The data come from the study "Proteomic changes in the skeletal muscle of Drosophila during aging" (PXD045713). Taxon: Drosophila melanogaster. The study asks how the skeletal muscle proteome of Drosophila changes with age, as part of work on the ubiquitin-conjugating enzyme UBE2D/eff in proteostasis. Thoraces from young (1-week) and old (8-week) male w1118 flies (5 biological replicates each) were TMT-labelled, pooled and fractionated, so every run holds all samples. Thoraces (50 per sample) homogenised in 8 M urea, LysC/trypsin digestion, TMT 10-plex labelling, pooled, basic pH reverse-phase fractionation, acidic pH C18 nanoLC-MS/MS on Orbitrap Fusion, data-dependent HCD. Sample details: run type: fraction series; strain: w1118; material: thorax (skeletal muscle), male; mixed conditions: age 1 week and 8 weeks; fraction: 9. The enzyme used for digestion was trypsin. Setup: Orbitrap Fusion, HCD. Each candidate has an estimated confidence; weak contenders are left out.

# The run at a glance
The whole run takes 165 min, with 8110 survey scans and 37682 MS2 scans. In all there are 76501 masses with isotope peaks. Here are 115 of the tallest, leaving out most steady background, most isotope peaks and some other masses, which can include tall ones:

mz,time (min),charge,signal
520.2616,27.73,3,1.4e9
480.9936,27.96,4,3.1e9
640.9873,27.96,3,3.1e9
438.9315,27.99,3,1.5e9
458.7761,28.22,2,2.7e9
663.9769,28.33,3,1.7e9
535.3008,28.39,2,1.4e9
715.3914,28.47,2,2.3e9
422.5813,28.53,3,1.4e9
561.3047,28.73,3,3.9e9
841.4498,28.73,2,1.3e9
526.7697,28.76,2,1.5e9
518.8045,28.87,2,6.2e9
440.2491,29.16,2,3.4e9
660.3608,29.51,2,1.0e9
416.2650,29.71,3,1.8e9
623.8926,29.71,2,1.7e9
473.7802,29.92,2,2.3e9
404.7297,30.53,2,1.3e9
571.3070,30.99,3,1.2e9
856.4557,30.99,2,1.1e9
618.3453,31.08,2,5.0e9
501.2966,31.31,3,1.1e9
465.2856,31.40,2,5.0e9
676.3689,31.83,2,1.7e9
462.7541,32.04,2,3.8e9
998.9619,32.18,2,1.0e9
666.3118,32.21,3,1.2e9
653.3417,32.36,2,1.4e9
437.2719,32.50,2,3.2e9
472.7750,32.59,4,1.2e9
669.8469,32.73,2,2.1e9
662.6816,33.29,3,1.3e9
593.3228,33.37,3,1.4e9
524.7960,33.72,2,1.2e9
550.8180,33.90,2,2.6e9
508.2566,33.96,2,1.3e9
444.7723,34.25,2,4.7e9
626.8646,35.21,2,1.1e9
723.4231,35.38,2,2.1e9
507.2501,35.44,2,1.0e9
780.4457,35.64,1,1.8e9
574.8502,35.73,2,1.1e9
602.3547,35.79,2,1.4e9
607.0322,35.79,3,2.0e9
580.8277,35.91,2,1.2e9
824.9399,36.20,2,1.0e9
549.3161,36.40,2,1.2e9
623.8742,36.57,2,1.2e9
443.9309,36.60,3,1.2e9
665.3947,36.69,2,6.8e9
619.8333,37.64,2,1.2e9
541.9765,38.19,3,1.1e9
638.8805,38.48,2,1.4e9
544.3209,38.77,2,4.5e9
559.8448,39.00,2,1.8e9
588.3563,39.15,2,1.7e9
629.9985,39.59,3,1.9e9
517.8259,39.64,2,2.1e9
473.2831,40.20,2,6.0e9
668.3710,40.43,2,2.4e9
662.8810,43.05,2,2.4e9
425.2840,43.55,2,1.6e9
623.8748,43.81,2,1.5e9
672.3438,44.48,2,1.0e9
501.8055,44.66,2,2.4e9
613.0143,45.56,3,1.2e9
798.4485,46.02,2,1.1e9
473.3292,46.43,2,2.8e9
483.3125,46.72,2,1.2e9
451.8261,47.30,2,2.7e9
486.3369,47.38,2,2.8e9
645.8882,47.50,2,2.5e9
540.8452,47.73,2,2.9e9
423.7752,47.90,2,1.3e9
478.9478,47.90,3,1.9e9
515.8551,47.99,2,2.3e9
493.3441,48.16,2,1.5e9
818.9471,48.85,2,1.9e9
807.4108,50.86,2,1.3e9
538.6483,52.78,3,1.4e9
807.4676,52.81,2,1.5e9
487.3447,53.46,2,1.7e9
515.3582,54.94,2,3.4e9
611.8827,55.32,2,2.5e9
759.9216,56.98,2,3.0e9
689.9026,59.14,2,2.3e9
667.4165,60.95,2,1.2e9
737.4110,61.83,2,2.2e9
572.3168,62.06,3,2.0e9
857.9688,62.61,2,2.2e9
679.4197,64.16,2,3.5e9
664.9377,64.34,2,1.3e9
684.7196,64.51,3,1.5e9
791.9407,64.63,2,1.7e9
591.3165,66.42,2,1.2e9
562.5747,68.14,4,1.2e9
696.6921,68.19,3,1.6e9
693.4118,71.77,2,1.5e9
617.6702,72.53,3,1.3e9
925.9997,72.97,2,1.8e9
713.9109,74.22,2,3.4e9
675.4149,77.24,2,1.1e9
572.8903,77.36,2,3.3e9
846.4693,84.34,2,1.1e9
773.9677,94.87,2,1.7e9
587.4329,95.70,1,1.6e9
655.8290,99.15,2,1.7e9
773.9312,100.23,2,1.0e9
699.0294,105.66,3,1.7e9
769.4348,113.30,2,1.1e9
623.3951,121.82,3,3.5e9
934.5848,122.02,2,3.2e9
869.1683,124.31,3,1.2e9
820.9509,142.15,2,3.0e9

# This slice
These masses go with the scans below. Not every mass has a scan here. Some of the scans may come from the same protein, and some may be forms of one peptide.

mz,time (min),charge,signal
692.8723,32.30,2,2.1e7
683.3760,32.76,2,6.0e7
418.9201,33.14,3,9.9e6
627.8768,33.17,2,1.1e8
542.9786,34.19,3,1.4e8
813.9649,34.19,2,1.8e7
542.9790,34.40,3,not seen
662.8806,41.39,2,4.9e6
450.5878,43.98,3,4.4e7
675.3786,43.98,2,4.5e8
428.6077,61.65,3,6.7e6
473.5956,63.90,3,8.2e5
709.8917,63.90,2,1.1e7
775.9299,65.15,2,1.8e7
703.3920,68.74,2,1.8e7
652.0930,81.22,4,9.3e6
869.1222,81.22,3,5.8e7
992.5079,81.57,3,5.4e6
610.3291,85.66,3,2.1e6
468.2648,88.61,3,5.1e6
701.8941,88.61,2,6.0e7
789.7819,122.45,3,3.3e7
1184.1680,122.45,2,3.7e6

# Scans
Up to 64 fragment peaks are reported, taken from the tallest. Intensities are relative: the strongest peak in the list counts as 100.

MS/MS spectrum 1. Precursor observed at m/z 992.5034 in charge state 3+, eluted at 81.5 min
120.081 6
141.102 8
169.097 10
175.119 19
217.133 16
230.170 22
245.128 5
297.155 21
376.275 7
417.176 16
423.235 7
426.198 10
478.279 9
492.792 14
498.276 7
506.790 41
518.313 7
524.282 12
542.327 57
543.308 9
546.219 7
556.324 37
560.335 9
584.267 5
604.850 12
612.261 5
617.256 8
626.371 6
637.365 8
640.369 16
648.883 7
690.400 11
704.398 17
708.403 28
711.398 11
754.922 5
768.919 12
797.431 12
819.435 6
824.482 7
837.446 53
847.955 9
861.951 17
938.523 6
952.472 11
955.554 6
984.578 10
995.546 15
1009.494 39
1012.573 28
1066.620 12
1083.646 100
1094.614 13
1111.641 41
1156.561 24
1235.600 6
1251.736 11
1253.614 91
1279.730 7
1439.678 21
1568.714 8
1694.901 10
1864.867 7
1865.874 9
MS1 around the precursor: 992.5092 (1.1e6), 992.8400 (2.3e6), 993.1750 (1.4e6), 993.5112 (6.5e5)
Best hit: [TMT6plex]-SSRPALNGVPAQEGEPFGDEALTFTR (confidence 0.99)
From: Staphylococcal nuclease domain-containing protein 1 (Tudor-SN, Q9W0S7)
Annotation:
ion	m/z
Imm-F	120.081
int PA-CO	141.102
int PA	169.097
y1	175.119
int PF-CO	217.133
intact tag	230.170
int PF	245.128
int PAQ	297.155
int PFGD	417.176
y3	423.235
int PAQE	426.198
b7(2+)	478.279
b8-NH3(2+)	498.276
b8(2+)	506.790
y4	524.282
b3-H2O	542.327
b3-NH3	543.308
int PFGDE	546.219
b9(2+)	556.324
b3	560.335
b10(2+)	604.850
int PAQEGE	612.261
int PFGDEA	617.256
y5	637.365
b11(2+)	640.369
b12(2+)	704.398
y6	708.403
b5-NH3	711.398
b13(2+)	768.919
b14(2+)	797.431
y7-H2O	819.435
b6-NH3	824.482
y7	837.446
b15(2+)	861.951
b7-NH3	938.523
y8	952.472
b7	955.554
a8	984.578
b8-NH3	995.546
y9	1009.494
b8	1012.573
a9	1083.646
b9-NH3	1094.614
b9	1111.641
y10	1156.561
y11-H2O	1235.600
a11	1251.736
y11	1253.614
b11	1279.730
y13	1439.678
y14	1568.714
y17	1864.867
y17 isotope	1865.874

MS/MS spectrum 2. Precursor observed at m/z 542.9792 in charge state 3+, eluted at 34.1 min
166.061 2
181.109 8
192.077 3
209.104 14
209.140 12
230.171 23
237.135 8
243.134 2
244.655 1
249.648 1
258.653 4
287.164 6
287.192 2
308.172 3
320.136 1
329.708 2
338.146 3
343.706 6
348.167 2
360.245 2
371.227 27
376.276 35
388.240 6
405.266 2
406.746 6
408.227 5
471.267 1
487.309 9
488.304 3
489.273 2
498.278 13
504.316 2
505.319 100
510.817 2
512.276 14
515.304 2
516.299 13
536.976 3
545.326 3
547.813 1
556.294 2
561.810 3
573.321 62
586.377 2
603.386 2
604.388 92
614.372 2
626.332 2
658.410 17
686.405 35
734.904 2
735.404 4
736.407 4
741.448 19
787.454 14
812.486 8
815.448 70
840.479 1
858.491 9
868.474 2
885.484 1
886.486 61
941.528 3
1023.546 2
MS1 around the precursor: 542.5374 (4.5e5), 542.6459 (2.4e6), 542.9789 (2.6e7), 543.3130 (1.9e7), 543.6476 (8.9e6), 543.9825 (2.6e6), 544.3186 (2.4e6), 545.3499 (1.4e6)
Best hit: [TMT6plex]-GTQGLEAHVEK[TMT6plex] (confidence 0.99)
From: Black, isoform A (Adc, Q24062)
Annotation:
ion	m/z
int AH-CO	181.109
int AH	209.104
int HV-CO	209.140
intact tag	230.171
int HV	237.135
int LE	243.134
b1	287.192
int AHV	308.172
int EAH-H2O	320.136
int EAH	338.146
a2	360.245
y4(2+)	371.227
y1	376.276
b2	388.240
y5(2+)	406.746
y6(2+)	471.267
y2-H2O	487.309
a3	488.304
y2	505.319
b8(2+)	512.276
b3	516.299
p-H2O(3+)	536.976
a4	545.326
y8-NH3(2+)	547.813
b4-NH3	556.294
b9(2+)	561.810
b4	573.321
y3-H2O	586.377
y3	604.388
b10(2+)	626.332
a5	658.410
b5	686.405
y4	741.448
a6	787.454
y5	812.486
b6	815.448
a7	858.491
b7-H2O	868.474
b7	886.486
y6	941.528
b8	1023.546

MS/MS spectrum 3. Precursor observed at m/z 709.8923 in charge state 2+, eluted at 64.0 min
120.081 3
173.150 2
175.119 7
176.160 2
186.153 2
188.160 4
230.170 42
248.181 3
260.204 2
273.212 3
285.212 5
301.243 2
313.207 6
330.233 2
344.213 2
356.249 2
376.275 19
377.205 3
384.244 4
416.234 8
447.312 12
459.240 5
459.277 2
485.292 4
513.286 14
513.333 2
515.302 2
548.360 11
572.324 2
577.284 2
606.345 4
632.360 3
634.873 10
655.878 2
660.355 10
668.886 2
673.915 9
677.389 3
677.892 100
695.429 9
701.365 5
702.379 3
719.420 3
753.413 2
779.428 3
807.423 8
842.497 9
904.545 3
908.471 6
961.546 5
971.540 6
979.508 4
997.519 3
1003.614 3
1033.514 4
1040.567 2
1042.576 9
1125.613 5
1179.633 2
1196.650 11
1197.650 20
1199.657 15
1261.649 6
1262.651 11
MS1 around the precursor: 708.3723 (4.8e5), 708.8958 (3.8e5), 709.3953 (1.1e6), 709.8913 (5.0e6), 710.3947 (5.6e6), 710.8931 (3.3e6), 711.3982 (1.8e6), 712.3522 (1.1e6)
Best hit: [TMT6plex]-M[Oxidation]AEFFTAK[TMT6plex] (confidence 0.99)
From: Black, isoform A (Adc, Q24062)
Annotation:
ion	m/z
Imm-F	120.081
intact tag	230.170
y1	376.275
b1	377.205
b2-CH4SO	384.244
y2	447.312
b3-CH4SO	513.286
y3	548.360
b3	577.284
b4-CH4SO	660.355
p-CH4SO(2+)	677.892
y4	695.429
b5-CH4SO	807.423
y5	842.497
b6-CH4SO	908.471
y6	971.540
b7-CH4SO	979.508
y7	1042.576

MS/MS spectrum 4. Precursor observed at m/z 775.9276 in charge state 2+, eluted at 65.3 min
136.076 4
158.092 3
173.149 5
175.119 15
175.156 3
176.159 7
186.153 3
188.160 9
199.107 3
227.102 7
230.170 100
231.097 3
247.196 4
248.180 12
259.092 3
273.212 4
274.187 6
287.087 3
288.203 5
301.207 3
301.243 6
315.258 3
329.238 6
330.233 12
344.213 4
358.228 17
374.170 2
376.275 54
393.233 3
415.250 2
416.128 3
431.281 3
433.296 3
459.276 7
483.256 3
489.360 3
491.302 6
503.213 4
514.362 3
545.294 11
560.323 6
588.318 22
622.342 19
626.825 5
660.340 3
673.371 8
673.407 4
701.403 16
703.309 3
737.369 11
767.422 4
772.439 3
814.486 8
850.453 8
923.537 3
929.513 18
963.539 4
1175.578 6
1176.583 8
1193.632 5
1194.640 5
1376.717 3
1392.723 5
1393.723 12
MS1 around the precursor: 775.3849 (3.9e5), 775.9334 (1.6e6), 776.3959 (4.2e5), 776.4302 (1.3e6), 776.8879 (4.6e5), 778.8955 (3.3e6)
Best hit: [TMT6plex]-QTELLDMDK[TMT6plex] (confidence 0.99)
From: Protein windpipe (wdp, Q9W266)
Annotation:
ion	m/z
intact tag	230.170
int TE	231.097
a1	330.233
b1	358.228
y1	376.275
a2	431.281
b2	459.276
y2	491.302
a3	560.323
b3	588.318
y3	622.342
a4	673.407
b4	701.403
y4	737.369
b5	814.486
y5	850.453
b6	929.513
y6	963.539
b8	1175.578
b8 isotope	1176.583
y8	1193.632
y8 isotope	1194.640

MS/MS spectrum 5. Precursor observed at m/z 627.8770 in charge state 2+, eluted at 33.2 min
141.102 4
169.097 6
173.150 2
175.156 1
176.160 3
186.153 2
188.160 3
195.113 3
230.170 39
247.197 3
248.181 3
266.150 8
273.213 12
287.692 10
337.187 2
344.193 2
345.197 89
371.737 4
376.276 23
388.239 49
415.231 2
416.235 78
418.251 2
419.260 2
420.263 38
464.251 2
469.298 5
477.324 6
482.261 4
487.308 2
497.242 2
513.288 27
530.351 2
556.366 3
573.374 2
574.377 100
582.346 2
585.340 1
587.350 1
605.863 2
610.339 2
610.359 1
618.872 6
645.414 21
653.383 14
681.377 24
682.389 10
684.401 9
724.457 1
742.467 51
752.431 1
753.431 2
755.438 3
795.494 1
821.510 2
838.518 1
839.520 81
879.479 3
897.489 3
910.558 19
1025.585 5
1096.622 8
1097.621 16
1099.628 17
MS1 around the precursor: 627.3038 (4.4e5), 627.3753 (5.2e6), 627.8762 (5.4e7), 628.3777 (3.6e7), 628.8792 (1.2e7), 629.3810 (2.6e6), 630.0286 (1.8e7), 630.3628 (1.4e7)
Best hit: [TMT6plex]-DAPPAPTK[TMT6plex] (confidence 0.99)
From: Staphylococcal nuclease domain-containing protein 1 (Tudor-SN, Q9W0S7)
Annotation:
ion	m/z
int AP-CO	141.102
int AP	169.097
int PP	195.113
intact tag	230.170
int APP	266.150
int APPA	337.187
b1	345.197
y5(2+)	371.737
y1	376.276
a2	388.239
b2	416.235
y6(2+)	420.263
int PPAPT	464.251
y2	477.324
b3	513.288
y3-H2O	556.366
y3	574.377
a4	582.346
b4	610.339
p-H2O(2+)	618.872
y4	645.414
a5	653.383
b5	681.377
y5-H2O	724.457
y5	742.467
y6-H2O	821.510
y6	839.520
b7	879.479
y7	910.558

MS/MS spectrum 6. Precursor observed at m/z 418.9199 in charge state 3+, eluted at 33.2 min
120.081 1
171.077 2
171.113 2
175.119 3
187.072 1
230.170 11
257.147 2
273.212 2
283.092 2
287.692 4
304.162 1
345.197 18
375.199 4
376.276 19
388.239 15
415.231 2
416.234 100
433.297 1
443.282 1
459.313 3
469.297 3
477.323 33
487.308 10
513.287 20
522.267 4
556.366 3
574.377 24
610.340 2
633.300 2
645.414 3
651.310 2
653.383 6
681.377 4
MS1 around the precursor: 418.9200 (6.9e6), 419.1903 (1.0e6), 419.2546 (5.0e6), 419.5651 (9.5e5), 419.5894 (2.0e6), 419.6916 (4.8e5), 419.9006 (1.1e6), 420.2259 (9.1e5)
The same neutral mass as scan 5, at another charge and at about the same time. Shared peaks include that scan's b2, b3, b4, b5, y1, y2, y3 and y4.
Best hit: [TMT6plex]-DAPPAPTK[TMT6plex] (confidence 0.99)
From: Staphylococcal nuclease domain-containing protein 1 (Tudor-SN, Q9W0S7)
Annotation:
ion	m/z
intact tag	230.170
y3(2+)	287.692
b1	345.197
y1	376.276
a2	388.239
b2	416.234
y2-H2O	459.313
y2	477.323
b3	513.287
y3-H2O	556.366
y3	574.377
b4	610.340
y4	645.414
a5	653.383
b5	681.377

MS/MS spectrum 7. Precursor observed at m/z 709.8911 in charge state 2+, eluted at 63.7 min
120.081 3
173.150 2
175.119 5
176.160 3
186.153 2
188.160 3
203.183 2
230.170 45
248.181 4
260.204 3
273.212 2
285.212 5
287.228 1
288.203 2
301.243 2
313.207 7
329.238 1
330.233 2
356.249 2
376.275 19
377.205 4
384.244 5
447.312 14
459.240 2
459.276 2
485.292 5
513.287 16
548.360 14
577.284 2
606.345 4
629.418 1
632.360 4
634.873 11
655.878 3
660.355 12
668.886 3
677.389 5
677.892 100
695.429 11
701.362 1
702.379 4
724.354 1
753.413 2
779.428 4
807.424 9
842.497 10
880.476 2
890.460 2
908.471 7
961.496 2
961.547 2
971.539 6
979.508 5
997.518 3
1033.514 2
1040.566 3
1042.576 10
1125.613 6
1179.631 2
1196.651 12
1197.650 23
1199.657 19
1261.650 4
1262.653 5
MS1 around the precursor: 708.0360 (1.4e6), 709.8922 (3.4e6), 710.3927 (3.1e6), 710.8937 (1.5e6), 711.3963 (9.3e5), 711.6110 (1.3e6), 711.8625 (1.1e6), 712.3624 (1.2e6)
Same precursor as scan 3 and at about the same time. Recurring here: scan 3's b3, y1, y2, y3, y4, y5, y6 and y7.
Best hit: [TMT6plex]-M[Oxidation]AEFFTAK[TMT6plex] (confidence 0.99)
From: Black, isoform A (Adc, Q24062)
Annotation:
ion	m/z
Imm-F	120.081
intact tag	230.170
y1	376.275
b1	377.205
b2-CH4SO	384.244
y2	447.312
b3-CH4SO	513.287
y3	548.360
b3	577.284
b4-CH4SO	660.355
p-CH4SO(2+)	677.892
y4	695.429
b4	724.354
b5-CH4SO	807.424
y5	842.497
b6-CH4SO	908.471
y6	971.539
b7-CH4SO	979.508
y7	1042.576

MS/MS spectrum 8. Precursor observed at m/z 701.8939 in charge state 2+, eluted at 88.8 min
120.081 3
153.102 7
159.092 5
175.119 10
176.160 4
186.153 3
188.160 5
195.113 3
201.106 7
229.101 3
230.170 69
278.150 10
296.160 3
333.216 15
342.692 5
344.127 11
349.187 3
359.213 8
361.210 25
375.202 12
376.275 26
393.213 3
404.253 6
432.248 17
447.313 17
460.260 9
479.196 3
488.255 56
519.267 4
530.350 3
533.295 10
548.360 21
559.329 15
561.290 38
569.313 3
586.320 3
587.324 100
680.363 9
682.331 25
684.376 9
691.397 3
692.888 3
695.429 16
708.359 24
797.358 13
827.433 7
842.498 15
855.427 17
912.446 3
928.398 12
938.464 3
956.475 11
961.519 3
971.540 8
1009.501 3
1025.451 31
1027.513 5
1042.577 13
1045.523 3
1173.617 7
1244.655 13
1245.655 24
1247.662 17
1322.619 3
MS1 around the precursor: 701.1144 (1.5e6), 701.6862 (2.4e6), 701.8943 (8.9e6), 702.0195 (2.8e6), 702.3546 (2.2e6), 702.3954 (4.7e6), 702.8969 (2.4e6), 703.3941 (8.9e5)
Relative to scan 7, the neutral mass is about 15.99 Da lighter. Shared peaks include that scan's y1, y2, y3, y4, y5, y6 and y7. Moved by the same mass: that scan's b1 to 361.210, b3 to 561.290, b4 to 708.359.
Best hit: [TMT6plex]-MAEFFTAK[TMT6plex] (confidence 0.99)
From: Black, isoform A (Adc, Q24062)
Annotation:
ion	m/z
Imm-F	120.081
intact tag	230.170
a1	333.216
b1	361.210
y1	376.275
a2	404.253
b2	432.248
y2	447.313
y3-H2O	530.350
a3	533.295
y3	548.360
b3	561.290
a4	680.363
p-H2O(2+)	692.888
y4	695.429
b4	708.359
a5	827.433
y5	842.498
b5	855.427
b6-H2O	938.464
b6	956.475
y6	971.540
b7-H2O	1009.501
b7	1027.513
y7	1042.577

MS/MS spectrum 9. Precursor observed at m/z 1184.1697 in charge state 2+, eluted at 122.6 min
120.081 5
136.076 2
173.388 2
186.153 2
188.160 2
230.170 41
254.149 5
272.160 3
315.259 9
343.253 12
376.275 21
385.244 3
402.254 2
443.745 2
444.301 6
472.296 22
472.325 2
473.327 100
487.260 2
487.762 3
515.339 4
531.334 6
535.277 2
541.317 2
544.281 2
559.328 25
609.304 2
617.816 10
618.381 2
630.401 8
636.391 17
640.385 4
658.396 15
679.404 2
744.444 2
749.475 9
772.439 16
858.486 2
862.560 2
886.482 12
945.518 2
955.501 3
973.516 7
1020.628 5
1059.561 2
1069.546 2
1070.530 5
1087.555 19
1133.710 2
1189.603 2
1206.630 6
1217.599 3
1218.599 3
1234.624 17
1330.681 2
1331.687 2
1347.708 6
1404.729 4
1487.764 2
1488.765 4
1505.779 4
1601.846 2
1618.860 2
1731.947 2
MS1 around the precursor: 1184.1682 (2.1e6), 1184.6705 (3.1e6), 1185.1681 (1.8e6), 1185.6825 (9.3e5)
Best hit: [TMT6plex]-LESVNNSNFIGTILYPK[TMT6plex] (confidence 0.99)
From: Staphylococcal nuclease domain-containing protein 1 (Tudor-SN, Q9W0S7)
Annotation:
ion	m/z
Imm-F	120.081
Imm-Y	136.076
intact tag	230.170
int IGT-H2O	254.149
int IGT	272.160
a1	315.259
b1	343.253
y1	376.275
int IGTI	385.244
a2	444.301
b2	472.296
y2	473.327
a3	531.334
b3-H2O	541.317
b3	559.328
y3-H2O	618.381
a4	630.401
y3	636.391
b4-H2O	640.385
b4	658.396
a5	744.444
y4	749.475
b5	772.439
a6	858.486
y5	862.560
b6	886.482
a7	945.518
b7-H2O	955.501
b7	973.516
y7	1020.628
a8	1059.561
b8-H2O	1069.546
b8-NH3	1070.530
b8	1087.555
y8	1133.710
a9	1206.630
b9-NH3	1217.599
b9-NH3 isotope	1218.599
b9	1234.624
b10-NH3	1330.681
b10-NH3 isotope	1331.687
b10	1347.708
b11	1404.729
b12-H2O	1487.764
b12	1505.779
b13-NH3	1601.846
b13	1618.860
b14	1731.947

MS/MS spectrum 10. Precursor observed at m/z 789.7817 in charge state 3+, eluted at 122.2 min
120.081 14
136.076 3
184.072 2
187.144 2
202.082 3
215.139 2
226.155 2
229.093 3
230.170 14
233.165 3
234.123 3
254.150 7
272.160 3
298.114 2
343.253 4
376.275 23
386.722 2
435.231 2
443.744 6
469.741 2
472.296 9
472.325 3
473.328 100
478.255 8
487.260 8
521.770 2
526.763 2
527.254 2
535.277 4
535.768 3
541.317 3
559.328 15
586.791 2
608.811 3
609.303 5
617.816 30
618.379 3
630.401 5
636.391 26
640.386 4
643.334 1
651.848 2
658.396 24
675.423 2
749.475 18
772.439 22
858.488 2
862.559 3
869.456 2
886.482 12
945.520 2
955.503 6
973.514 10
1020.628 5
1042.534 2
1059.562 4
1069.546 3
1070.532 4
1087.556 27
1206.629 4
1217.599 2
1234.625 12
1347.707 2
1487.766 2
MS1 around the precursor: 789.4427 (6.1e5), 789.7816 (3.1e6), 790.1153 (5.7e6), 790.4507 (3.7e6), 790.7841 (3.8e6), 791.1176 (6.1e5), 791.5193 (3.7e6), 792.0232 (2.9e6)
Same neutral mass as scan 9, in a different charge state and at about the same time. The peaks in common include that scan's b9, b10, y1, y2, y3, y4, y5 and y7.
Best hit: [TMT6plex]-LESVNNSNFIGTILYPK[TMT6plex] (confidence 0.99)
From: Staphylococcal nuclease domain-containing protein 1 (Tudor-SN, Q9W0S7)
Annotation:
ion	m/z
Imm-F	120.081
Imm-Y	136.076
int NS-H2O	184.072
int TI-CO	187.144
int NS	202.082
int TI	215.139
int NN	229.093
intact tag	230.170
int IGT-H2O	254.150
int IGT	272.160
b1	343.253
y1	376.275
b2	472.296
y2	473.328
b3-H2O	541.317
b3	559.328
y3-H2O	618.379
a4	630.401
y3	636.391
b4-H2O	640.386
b4	658.396
y4	749.475
b5	772.439
a6	858.488
y5	862.559
b6-NH3	869.456
b6	886.482
a7	945.520
b7-H2O	955.503
b7	973.514
y7	1020.628
a8	1059.562
b8-H2O	1069.546
b8-NH3	1070.532
b8	1087.556
a9	1206.629
b9-NH3	1217.599
b9	1234.625
b10	1347.707
b12-H2O	1487.766

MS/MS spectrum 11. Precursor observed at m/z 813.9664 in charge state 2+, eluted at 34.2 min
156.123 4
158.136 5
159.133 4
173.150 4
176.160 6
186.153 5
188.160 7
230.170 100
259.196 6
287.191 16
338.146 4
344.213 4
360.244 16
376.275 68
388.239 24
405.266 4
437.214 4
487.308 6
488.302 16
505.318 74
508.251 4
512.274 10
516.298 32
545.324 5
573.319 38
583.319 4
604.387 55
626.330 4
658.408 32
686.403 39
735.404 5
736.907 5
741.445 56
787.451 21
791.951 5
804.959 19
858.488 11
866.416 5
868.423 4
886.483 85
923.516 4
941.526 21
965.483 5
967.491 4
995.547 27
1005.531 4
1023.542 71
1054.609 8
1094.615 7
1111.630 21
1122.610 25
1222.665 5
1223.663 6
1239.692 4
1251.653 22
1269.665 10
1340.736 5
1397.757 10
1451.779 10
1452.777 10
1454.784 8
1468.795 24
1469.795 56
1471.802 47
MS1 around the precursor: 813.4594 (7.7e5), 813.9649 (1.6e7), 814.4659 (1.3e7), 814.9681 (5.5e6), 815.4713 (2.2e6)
Same neutral mass as scan 2, in a different charge state and at about the same time. Recurring here: that scan's b8, b8(2+), b10(2+), y1, y2, y3, y4 and y6.
Best hit: [TMT6plex]-GTQGLEAHVEK[TMT6plex] (confidence 0.99)
From: Black, isoform A (Adc, Q24062)
Annotation:
ion	m/z
intact tag	230.170
a1	259.196
b1	287.191
int EAH	338.146
a2	360.244
y1	376.275
b2	388.239
int EAHV	437.214
y2-H2O	487.308
a3	488.302
y2	505.318
b8(2+)	512.274
b3	516.298
a4	545.324
b4	573.319
y3	604.387
b10(2+)	626.330
a5	658.408
b5	686.403
y4	741.445
p-H2O(2+)	804.959
a7	858.488
b7	886.483
y6-H2O	923.516
y6	941.526
a8	995.547
b8-H2O	1005.531
b8	1023.542
y7	1054.609
a9	1094.615
y8	1111.630
b9	1122.610
y9-NH3	1222.665
a10	1223.663
y9	1239.692
b10	1251.653
y10	1340.736

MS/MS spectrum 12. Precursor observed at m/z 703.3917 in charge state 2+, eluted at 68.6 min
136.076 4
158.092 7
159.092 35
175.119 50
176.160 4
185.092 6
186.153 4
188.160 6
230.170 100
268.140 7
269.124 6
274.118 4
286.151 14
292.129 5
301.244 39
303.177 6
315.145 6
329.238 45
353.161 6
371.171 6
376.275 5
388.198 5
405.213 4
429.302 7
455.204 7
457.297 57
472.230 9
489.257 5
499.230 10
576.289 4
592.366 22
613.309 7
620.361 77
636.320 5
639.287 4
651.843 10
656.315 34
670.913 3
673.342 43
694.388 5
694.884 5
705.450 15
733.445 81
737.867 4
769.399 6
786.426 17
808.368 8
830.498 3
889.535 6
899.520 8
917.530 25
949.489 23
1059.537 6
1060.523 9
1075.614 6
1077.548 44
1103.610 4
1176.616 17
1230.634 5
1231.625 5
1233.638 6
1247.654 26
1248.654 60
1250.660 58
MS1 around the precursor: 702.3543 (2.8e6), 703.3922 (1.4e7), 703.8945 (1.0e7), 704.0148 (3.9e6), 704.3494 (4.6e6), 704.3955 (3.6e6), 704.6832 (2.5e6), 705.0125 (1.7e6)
Best hit: [TMT6plex]-VQYLPSWQR (confidence 0.99)
From: Staphylococcal nuclease domain-containing protein 1 (Tudor-SN, Q9W0S7)
Annotation:
ion	m/z
Imm-Y	136.076
y1-NH3	158.092
Imm-W	159.092
y1	175.119
int PS	185.092
intact tag	230.170
int SW	274.118
y2-NH3	286.151
int QY	292.129
a1	301.244
y2	303.177
int WQ	315.145
b1	329.238
int PSW-H2O	353.161
int PSW	371.171
int QYL	405.213
a2	429.302
b2	457.297
y3-NH3	472.230
y3	489.257
int PSWQ	499.230
y4	576.289
a3	592.366
b3	620.361
y5-NH3	656.315
y5	673.342
p-H2O(2+)	694.388
p-NH3(2+)	694.884
a4	705.450
b4	733.445
y6-NH3	769.399
y6	786.426
b5	830.498
a6	889.535
b6-H2O	899.520
b6	917.530
y7	949.489
y8-H2O	1059.537
y8-NH3	1060.523
a7	1075.614
y8	1077.548
b7	1103.610

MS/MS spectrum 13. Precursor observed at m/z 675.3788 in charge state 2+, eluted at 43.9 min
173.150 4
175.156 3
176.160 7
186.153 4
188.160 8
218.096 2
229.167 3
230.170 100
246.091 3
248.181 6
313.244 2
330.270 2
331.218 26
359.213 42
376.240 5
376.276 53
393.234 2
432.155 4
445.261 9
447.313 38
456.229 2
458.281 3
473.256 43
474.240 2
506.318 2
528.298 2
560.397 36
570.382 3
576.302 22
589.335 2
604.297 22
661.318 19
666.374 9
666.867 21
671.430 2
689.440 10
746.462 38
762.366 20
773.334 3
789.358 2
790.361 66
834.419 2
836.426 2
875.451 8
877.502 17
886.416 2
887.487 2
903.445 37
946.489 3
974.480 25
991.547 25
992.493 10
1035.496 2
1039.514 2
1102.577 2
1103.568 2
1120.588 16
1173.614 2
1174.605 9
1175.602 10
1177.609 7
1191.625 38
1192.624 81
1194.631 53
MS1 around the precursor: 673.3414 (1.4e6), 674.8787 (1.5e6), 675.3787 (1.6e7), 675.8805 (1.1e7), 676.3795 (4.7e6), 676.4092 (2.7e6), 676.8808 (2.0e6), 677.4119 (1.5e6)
Best hit: [TMT6plex]-ENMGELAK[TMT6plex] (confidence 0.99)
From: Probable methylmalonate-semialdehyde/malonate-semialdehyde dehydrogenase [acylating], mitochondrial (CG17896, Q7KW39)
Annotation:
ion	m/z
int NM-CO	218.096
intact tag	230.170
int NM	246.091
a1	331.218
b1	359.213
y1	376.276
int NMGE	432.155
a2	445.261
y2	447.313
b2-NH3	456.229
b2	473.256
y3	560.397
a3	576.302
b3	604.297
b4	661.318
p-H2O(2+)	666.374
p-NH3(2+)	666.867
y4-H2O	671.430
y4	689.440
y5	746.462
a5	762.366
b5-NH3	773.334
b5	790.361
a6	875.451
y6	877.502
b6-NH3	886.416
b6	903.445
a7	946.489
b7	974.480
y7	991.547

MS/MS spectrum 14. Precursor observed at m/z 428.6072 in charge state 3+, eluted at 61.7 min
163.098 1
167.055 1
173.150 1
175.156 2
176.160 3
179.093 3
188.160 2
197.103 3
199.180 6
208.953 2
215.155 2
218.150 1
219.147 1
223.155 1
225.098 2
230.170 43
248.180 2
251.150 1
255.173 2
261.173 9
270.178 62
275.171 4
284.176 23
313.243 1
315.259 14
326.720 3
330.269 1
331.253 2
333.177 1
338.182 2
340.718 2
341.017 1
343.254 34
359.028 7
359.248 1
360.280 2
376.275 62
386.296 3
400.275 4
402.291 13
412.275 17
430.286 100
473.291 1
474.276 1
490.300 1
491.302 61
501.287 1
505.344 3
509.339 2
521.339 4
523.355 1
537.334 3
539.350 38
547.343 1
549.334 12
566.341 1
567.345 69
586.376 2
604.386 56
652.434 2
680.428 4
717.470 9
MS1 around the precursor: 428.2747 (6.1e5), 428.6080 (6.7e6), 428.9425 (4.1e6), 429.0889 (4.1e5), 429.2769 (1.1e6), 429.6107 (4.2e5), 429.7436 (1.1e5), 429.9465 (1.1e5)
Best hit: [TMT6plex]-LSHLLDK[TMT6plex] (confidence 0.99)
From: Protein windpipe (wdp, Q9W266)
Annotation:
ion	m/z
int SH-CO	197.103
int HL-CO	223.155
int SH	225.098
intact tag	230.170
int HL	251.150
b3-H2O(2+)	275.171
b3(2+)	284.176
a1	315.259
int SHL	338.182
b4(2+)	340.718
b1	343.254
y1-NH3	359.248
y1	376.275
a2	402.291
b2-H2O	412.275
b2	430.286
y2-H2O	473.291
y2-NH3	474.276
y2	491.302
a3	539.350
b3-H2O	549.334
b3	567.345
y3-H2O	586.376
y3	604.386
a4	652.434
b4	680.428
y4	717.470

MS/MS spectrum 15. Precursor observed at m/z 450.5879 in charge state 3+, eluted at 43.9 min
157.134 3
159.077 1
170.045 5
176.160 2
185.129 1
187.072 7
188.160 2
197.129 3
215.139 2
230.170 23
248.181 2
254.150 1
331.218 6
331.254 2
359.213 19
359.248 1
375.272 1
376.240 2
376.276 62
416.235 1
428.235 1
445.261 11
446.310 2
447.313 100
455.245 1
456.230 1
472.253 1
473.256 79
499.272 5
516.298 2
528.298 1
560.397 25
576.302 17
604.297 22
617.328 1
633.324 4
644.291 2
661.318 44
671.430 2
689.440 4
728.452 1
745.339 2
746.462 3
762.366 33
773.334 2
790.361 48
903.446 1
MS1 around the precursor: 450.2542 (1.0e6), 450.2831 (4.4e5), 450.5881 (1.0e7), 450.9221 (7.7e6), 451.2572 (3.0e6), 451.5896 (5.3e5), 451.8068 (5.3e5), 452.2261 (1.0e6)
Same neutral mass as scan 13, at another charge and at about the same time. Shared peaks include that scan's b4, b5, b6, y1, y2, y3, y4 and y5.
Best hit: [TMT6plex]-ENMGELAK[TMT6plex] (confidence 0.99)
From: Probable methylmalonate-semialdehyde/malonate-semialdehyde dehydrogenase [acylating], mitochondrial (CG17896, Q7KW39)
Annotation:
ion	m/z
int LA-CO	157.134
int GE-CO	159.077
int LA	185.129
int GE	187.072
intact tag	230.170
a1	331.218
b1	359.213
y1-NH3	359.248
y1	376.276
a2	445.261
y2	447.313
b2-H2O	455.245
b2-NH3	456.230
b2	473.256
y3	560.397
a3	576.302
b3	604.297
a4	633.324
b4-NH3	644.291
b4	661.318
y4-H2O	671.430
y4	689.440
y5-H2O	728.452
y5	746.462
a5	762.366
b5-NH3	773.334
b5	790.361
b6	903.446

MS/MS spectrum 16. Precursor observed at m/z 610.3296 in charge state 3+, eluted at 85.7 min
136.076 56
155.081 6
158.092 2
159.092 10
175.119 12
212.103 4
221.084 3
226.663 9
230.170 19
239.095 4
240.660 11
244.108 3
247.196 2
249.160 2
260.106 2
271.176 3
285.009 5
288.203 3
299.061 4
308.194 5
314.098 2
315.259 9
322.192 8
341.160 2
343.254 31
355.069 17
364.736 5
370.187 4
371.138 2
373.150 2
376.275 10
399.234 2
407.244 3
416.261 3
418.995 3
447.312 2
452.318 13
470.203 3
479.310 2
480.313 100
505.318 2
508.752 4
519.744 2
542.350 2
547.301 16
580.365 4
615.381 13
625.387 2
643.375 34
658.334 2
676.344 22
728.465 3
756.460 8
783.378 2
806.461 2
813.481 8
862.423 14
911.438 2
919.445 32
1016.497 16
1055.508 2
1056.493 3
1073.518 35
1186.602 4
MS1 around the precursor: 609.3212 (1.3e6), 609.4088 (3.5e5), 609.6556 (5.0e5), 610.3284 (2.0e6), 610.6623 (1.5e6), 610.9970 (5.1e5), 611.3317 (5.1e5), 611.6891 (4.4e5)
Best hit: [TMT6plex]-LHYIGPGWEMQLR (confidence 0.99)
From: Protein stoned-B (stnB, Q24212)
Annotation:
ion	m/z
Imm-Y	136.076
int GP	155.081
y1-NH3	158.092
Imm-W	159.092
y1	175.119
int GPG	212.103
intact tag	230.170
b2(2+)	240.660
int GW	244.108
int MQ	260.106
y2-NH3	271.176
y2	288.203
a1	315.259
b3(2+)	322.192
int PGW	341.160
b1	343.254
int GWE	373.150
y3-NH3	399.234
b5(2+)	407.244
y3	416.261
a2	452.318
int PGWE	470.203
b2	480.313
y8(2+)	508.752
y4	547.301
a3	615.381
b3	643.375
y5-H2O	658.334
y5	676.344
a4	728.465
b4	756.460
b5	813.481
y6	862.423
y7	919.445
y8	1016.497
y9-H2O	1055.508
y9-NH3	1056.493
y9	1073.518
y10	1186.602

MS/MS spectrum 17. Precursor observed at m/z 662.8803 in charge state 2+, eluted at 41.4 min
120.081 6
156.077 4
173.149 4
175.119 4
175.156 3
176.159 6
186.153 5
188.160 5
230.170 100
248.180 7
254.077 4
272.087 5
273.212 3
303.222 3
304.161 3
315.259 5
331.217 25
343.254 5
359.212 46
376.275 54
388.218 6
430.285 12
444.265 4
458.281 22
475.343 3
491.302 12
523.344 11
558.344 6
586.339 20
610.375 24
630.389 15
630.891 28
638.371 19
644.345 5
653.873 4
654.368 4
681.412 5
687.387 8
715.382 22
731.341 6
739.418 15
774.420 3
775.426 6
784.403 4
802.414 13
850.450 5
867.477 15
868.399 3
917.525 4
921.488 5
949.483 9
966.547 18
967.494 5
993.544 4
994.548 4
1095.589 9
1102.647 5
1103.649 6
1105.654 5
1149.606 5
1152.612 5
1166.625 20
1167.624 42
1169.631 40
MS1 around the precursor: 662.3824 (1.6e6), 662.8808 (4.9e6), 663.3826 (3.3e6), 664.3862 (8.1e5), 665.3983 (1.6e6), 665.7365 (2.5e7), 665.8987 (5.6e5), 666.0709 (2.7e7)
Best hit: [TMT6plex]-EVQESFK[TMT6plex] (confidence 0.99)
From: Straightjacket, isoform C (stj, A0A0B4K866)
Annotation:
ion	m/z
Imm-F	120.081
intact tag	230.170
a1	331.217
b1	359.212
y1	376.275
a2	430.285
b2	458.281
y2	523.344
a3	558.344
b3	586.339
y3	610.375
p-H2O(2+)	653.873
p-NH3(2+)	654.368
a4	687.387
b4	715.382
y4	739.418
a5	774.420
b5-H2O	784.403
b5	802.414
y5-NH3	850.450
y5	867.477
a6	921.488
b6	949.483
y6	966.547

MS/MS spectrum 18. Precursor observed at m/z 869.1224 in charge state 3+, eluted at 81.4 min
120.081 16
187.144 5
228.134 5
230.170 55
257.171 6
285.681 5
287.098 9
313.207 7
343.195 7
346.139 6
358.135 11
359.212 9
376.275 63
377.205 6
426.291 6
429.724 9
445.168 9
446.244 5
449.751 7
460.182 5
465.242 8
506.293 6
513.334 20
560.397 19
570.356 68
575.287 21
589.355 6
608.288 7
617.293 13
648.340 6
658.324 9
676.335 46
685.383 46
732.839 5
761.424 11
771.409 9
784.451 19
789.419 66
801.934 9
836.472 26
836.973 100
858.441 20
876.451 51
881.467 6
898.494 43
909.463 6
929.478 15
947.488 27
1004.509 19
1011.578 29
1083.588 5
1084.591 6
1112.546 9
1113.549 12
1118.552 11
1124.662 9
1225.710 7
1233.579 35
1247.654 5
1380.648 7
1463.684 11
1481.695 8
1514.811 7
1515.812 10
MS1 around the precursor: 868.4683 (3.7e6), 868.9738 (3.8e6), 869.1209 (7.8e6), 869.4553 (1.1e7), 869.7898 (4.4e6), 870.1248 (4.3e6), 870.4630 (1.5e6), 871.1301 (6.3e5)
Best hit: [TMT6plex]-ESETLSAGNDFTIINVDGHK[TMT6plex] (confidence 0.99)
From: omega-amidase (Dmel\CG8132, Q9VHE4)
Annotation:
ion	m/z
Imm-F	120.081
int IN	228.134
intact tag	230.170
y2(2+)	257.171
y3(2+)	285.681
int GND	287.098
y4(2+)	343.195
int AGND	358.135
b1	359.212
y1	376.275
b2	446.244
y6(2+)	449.751
y7(2+)	506.293
y2	513.334
y3	570.356
b3	575.287
a4	648.340
b4-H2O	658.324
b4	676.335
y4	685.383
a5	761.424
b5-H2O	771.409
y5	784.451
b5	789.419
b6-H2O	858.441
b6	876.451
y6-NH3	881.467
y6	898.494
b7-H2O	929.478
b7	947.488
b8	1004.509
y7	1011.578
b9	1118.552
y8	1124.662
y9	1225.710
b10	1233.579
b11	1380.648
b12-H2O	1463.684
b12	1481.695

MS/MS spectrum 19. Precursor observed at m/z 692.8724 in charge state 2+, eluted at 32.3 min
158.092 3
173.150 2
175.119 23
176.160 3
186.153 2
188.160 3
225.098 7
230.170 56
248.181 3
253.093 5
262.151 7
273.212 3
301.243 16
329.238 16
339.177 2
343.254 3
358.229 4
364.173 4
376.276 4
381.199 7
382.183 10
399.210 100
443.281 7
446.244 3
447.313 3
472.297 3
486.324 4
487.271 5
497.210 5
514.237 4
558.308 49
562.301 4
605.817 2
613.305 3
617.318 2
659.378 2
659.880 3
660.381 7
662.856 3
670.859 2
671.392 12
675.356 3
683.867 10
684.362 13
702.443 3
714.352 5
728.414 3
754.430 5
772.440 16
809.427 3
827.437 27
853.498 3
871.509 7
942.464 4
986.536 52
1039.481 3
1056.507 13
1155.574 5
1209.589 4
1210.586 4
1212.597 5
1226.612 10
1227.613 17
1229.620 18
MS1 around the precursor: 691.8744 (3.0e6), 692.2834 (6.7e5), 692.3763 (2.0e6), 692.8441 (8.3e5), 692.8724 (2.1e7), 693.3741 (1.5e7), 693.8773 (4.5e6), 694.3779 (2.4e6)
Best hit: [TMT6plex]-VNDLTVDHSR (confidence 0.99)
From: Staphylococcal nuclease domain-containing protein 1 (Tudor-SN, Q9W0S7)
Annotation:
ion	m/z
y1-NH3	158.092
y1	175.119
int HS	225.098
intact tag	230.170
int DH	253.093
y2	262.151
a1	301.243
b1	329.238
y3-H2O	381.199
y3-NH3	382.183
y3	399.210
b2	443.281
y4-NH3	497.210
y4	514.237
b3	558.308
b8(2+)	562.301
b9(2+)	605.817
y5	613.305
b4	671.392
p-H2O(2+)	683.867
p-NH3(2+)	684.362
y6	714.352
b5-H2O	754.430
b5	772.440
y7-H2O	809.427
y7	827.437
b6-H2O	853.498
b6	871.509
y8	942.464
b7	986.536
y9-NH3	1039.481
y9	1056.507

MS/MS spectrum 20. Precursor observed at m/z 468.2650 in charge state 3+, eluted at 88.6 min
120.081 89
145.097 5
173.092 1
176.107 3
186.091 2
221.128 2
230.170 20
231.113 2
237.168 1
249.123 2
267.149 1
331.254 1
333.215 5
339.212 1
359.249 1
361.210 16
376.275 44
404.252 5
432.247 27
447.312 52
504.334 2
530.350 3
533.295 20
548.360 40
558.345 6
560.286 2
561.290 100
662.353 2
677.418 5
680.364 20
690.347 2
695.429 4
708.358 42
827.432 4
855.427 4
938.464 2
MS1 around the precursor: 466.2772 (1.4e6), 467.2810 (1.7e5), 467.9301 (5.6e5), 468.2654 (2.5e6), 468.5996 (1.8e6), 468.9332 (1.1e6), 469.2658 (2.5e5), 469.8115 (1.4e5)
Same neutral mass as scan 8, at another charge and at about the same time. The peaks in common include scan 8's b2, b3, b4, b5, y1, y2, y3 and y4.
Best hit: [TMT6plex]-MAEFFTAK[TMT6plex] (confidence 0.99)
From: Black, isoform A (Adc, Q24062)
Annotation:
ion	m/z
Imm-F	120.081
int TA-CO	145.097
int TA	173.092
int FT-CO	221.128
intact tag	230.170
int FT-H2O	231.113
int FT	249.123
a1	333.215
y4-H2O(2+)	339.212
y1-NH3	359.249
b1	361.210
y1	376.275
a2	404.252
b2	432.247
y2	447.312
y3-H2O	530.350
a3	533.295
y3	548.360
b3	561.290
y4-H2O	677.418
a4	680.364
b4-H2O	690.347
y4	695.429
b4	708.358
a5	827.432
b5	855.427
b6-H2O	938.464

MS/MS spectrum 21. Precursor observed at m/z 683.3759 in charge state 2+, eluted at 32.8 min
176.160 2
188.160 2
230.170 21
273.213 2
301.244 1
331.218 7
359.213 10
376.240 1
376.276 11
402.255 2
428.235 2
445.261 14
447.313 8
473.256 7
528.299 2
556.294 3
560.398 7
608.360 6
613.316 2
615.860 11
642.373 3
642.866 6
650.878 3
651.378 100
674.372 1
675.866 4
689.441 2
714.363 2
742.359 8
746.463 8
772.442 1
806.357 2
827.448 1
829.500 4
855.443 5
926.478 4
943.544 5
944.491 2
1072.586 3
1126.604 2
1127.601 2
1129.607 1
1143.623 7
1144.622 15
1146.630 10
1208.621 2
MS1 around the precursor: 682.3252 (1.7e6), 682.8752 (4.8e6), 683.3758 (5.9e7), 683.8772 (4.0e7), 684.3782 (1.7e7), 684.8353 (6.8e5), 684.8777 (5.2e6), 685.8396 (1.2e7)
Against scan 13, the neutral mass is about 15.99 Da heavier. The peaks in common include scan 13's b1, b2, y1, y2, y3, y4 and y5. Shifted by that mass: that scan's b5 to 806.357.
Best hit: [TMT6plex]-ENM[Oxidation]GELAK[TMT6plex] (confidence 0.99)
From: Probable methylmalonate-semialdehyde/malonate-semialdehyde dehydrogenase [acylating], mitochondrial (CG17896, Q7KW39)
Annotation:
ion	m/z
intact tag	230.170
a1	331.218
b1	359.213
y1	376.276
a2	445.261
y2	447.313
b2	473.256
b3-CH4SO	556.294
y3	560.398
b4-CH4SO	613.316
p-CH4SO(2+)	651.378
p-H2O(2+)	674.372
y4	689.441
b5-CH4SO	742.359
y5	746.463
b5	806.357
y6-CH4SO	829.500
b6-CH4SO	855.443
b7-CH4SO	926.478
y7-CH4SO	943.544

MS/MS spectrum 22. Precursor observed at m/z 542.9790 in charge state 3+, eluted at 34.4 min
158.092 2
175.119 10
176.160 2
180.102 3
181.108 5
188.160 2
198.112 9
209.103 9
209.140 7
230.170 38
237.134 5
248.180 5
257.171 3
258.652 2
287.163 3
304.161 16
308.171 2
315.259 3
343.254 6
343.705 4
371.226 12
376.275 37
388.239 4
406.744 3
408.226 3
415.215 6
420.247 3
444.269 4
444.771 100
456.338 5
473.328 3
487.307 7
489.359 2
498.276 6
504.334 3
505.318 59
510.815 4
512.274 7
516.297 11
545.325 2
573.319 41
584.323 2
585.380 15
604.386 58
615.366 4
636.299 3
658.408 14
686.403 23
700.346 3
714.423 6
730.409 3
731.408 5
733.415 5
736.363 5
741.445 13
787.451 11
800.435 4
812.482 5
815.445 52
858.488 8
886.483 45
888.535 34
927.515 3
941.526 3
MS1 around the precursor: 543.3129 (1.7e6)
Same precursor as scan 2 and at about the same time. Recurring here: that scan's y1, y2, y3, y4, y4(2+), y5, y5(2+) and y6.
Best hit: [TMT6plex]-GTQGLEAHVEK[TMT6plex] (confidence 0.99)
From: Black, isoform A (Adc, Q24062)
Annotation:
ion	m/z
int AH-CO	181.108
int AH	209.103
int HV-CO	209.140
intact tag	230.170
int HV	237.134
int AHV	308.171
y4(2+)	371.226
y1	376.275
b2	388.239
y5(2+)	406.744
y2-H2O	487.307
y2	505.318
b8(2+)	512.274
b3	516.297
a4	545.325
b4	573.319
y3	604.386
a5	658.408
b5	686.403
y4	741.445
a6	787.451
y5	812.482
b6	815.445
a7	858.488
b7	886.483
y6	941.526

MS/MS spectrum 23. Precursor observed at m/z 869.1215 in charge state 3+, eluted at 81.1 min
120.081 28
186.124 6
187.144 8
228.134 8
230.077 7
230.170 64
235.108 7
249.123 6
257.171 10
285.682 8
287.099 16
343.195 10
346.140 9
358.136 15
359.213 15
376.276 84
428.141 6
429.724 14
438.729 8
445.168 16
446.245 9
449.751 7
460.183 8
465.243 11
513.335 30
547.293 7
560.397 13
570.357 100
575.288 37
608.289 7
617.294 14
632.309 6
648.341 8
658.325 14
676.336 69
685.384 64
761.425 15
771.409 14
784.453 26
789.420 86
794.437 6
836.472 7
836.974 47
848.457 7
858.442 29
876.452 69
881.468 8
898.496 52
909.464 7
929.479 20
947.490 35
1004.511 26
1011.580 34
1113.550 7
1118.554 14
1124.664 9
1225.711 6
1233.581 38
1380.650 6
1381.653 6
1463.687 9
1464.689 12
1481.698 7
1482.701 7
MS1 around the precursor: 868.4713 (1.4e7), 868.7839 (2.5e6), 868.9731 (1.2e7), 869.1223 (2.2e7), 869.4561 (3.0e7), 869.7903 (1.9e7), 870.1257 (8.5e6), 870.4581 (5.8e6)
The same precursor as scan 18 and at about the same time. Shared peaks include that scan's y4, y4(2+), y5, y6, y6(2+), y7, y8 and y9.
Best hit: [TMT6plex]-ESETLSAGNDFTIINVDGHK[TMT6plex] (confidence 0.99)
From: omega-amidase (Dmel\CG8132, Q9VHE4)
Annotation:
ion	m/z
Imm-F	120.081
int IN	228.134
int ND	230.077
intact tag	230.170
int FT	249.123
y2(2+)	257.171
y3(2+)	285.682
int GND	287.099
y4(2+)	343.195
int AGND	358.136
b1	359.213
y1	376.276
b2	446.245
y6(2+)	449.751
y2	513.335
a3	547.293
y3	570.357
b3	575.288
a4	648.341
b4-H2O	658.325
b4	676.336
y4	685.384
a5	761.425
b5-H2O	771.409
y5	784.453
b5	789.420
a6	848.457
b6-H2O	858.442
b6	876.452
y6-NH3	881.468
y6	898.496
b7-H2O	929.479
b7	947.490
b8	1004.511
y7	1011.580
b9	1118.554
y8	1124.664
y9	1225.711
b10	1233.581
b11	1380.650
b11 isotope	1381.653
b12-H2O	1463.687
b12-H2O isotope	1464.689
b12	1481.698
b12 isotope	1482.701

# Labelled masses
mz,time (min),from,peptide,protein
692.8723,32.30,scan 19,[TMT6plex]-VNDLTVDHSR,Tudor-SN
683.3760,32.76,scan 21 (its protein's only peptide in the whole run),[TMT6plex]-ENM[Oxidation]GELAK[TMT6plex],CG17896 (rests on one peptide)
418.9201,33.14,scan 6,[TMT6plex]-DAPPAPTK[TMT6plex],Tudor-SN
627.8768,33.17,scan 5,[TMT6plex]-DAPPAPTK[TMT6plex],Tudor-SN
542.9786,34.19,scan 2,[TMT6plex]-GTQGLEAHVEK[TMT6plex],Adc
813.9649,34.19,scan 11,[TMT6plex]-GTQGLEAHVEK[TMT6plex],Adc
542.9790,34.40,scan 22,[TMT6plex]-GTQGLEAHVEK[TMT6plex],Adc
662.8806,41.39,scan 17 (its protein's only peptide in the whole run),[TMT6plex]-EVQESFK[TMT6plex],stj (rests on one peptide)
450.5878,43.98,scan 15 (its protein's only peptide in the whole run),[TMT6plex]-ENMGELAK[TMT6plex],CG17896 (rests on one peptide)
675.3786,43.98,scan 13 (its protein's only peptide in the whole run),[TMT6plex]-ENMGELAK[TMT6plex],CG17896 (rests on one peptide)
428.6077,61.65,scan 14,[TMT6plex]-LSHLLDK[TMT6plex],wdp
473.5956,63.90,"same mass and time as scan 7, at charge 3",[TMT6plex]-M[Oxidation]AEFFTAK[TMT6plex],Adc
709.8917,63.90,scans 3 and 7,[TMT6plex]-M[Oxidation]AEFFTAK[TMT6plex],Adc
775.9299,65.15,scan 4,[TMT6plex]-QTELLDMDK[TMT6plex],wdp
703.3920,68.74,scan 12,[TMT6plex]-VQYLPSWQR,Tudor-SN
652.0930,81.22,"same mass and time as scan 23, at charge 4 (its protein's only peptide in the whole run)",[TMT6plex]-ESETLSAGNDFTIINVDGHK[TMT6plex],omega-amidase (Q9VHE4) (rests on one peptide)
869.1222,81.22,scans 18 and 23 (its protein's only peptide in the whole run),[TMT6plex]-ESETLSAGNDFTIINVDGHK[TMT6plex],omega-amidase (Q9VHE4) (rests on one peptide)
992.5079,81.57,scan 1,[TMT6plex]-SSRPALNGVPAQEGEPFGDEALTFTR,Tudor-SN
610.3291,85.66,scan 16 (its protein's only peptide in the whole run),[TMT6plex]-LHYIGPGWEMQLR,stnB (rests on one peptide)
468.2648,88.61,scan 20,[TMT6plex]-MAEFFTAK[TMT6plex],Adc
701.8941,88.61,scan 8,[TMT6plex]-MAEFFTAK[TMT6plex],Adc
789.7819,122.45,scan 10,[TMT6plex]-LESVNNSNFIGTILYPK[TMT6plex],Tudor-SN
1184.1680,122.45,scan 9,[TMT6plex]-LESVNNSNFIGTILYPK[TMT6plex],Tudor-SN

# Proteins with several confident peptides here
- Scans 1, 5, 6, 9, 10, 12 and 19: 5 peptides of Staphylococcal nuclease domain-containing protein 1 (Tudor-SN, Q9W0S7). These scans cover residues 16-23, 270-286, 513-522, 525-533 and 573-598 of its 926 residues.
- Scans 2, 3, 7, 8, 11, 20 and 22: 2 peptides of Black, isoform A (Adc, Q24062). These scans cover residues 454-464 and 468-475 of its 575 residues.
- Scans 4 and 14: 2 peptides of Protein windpipe (wdp, Q9W266). These scans cover residues 84-90 and 491-499 of its 677 residues.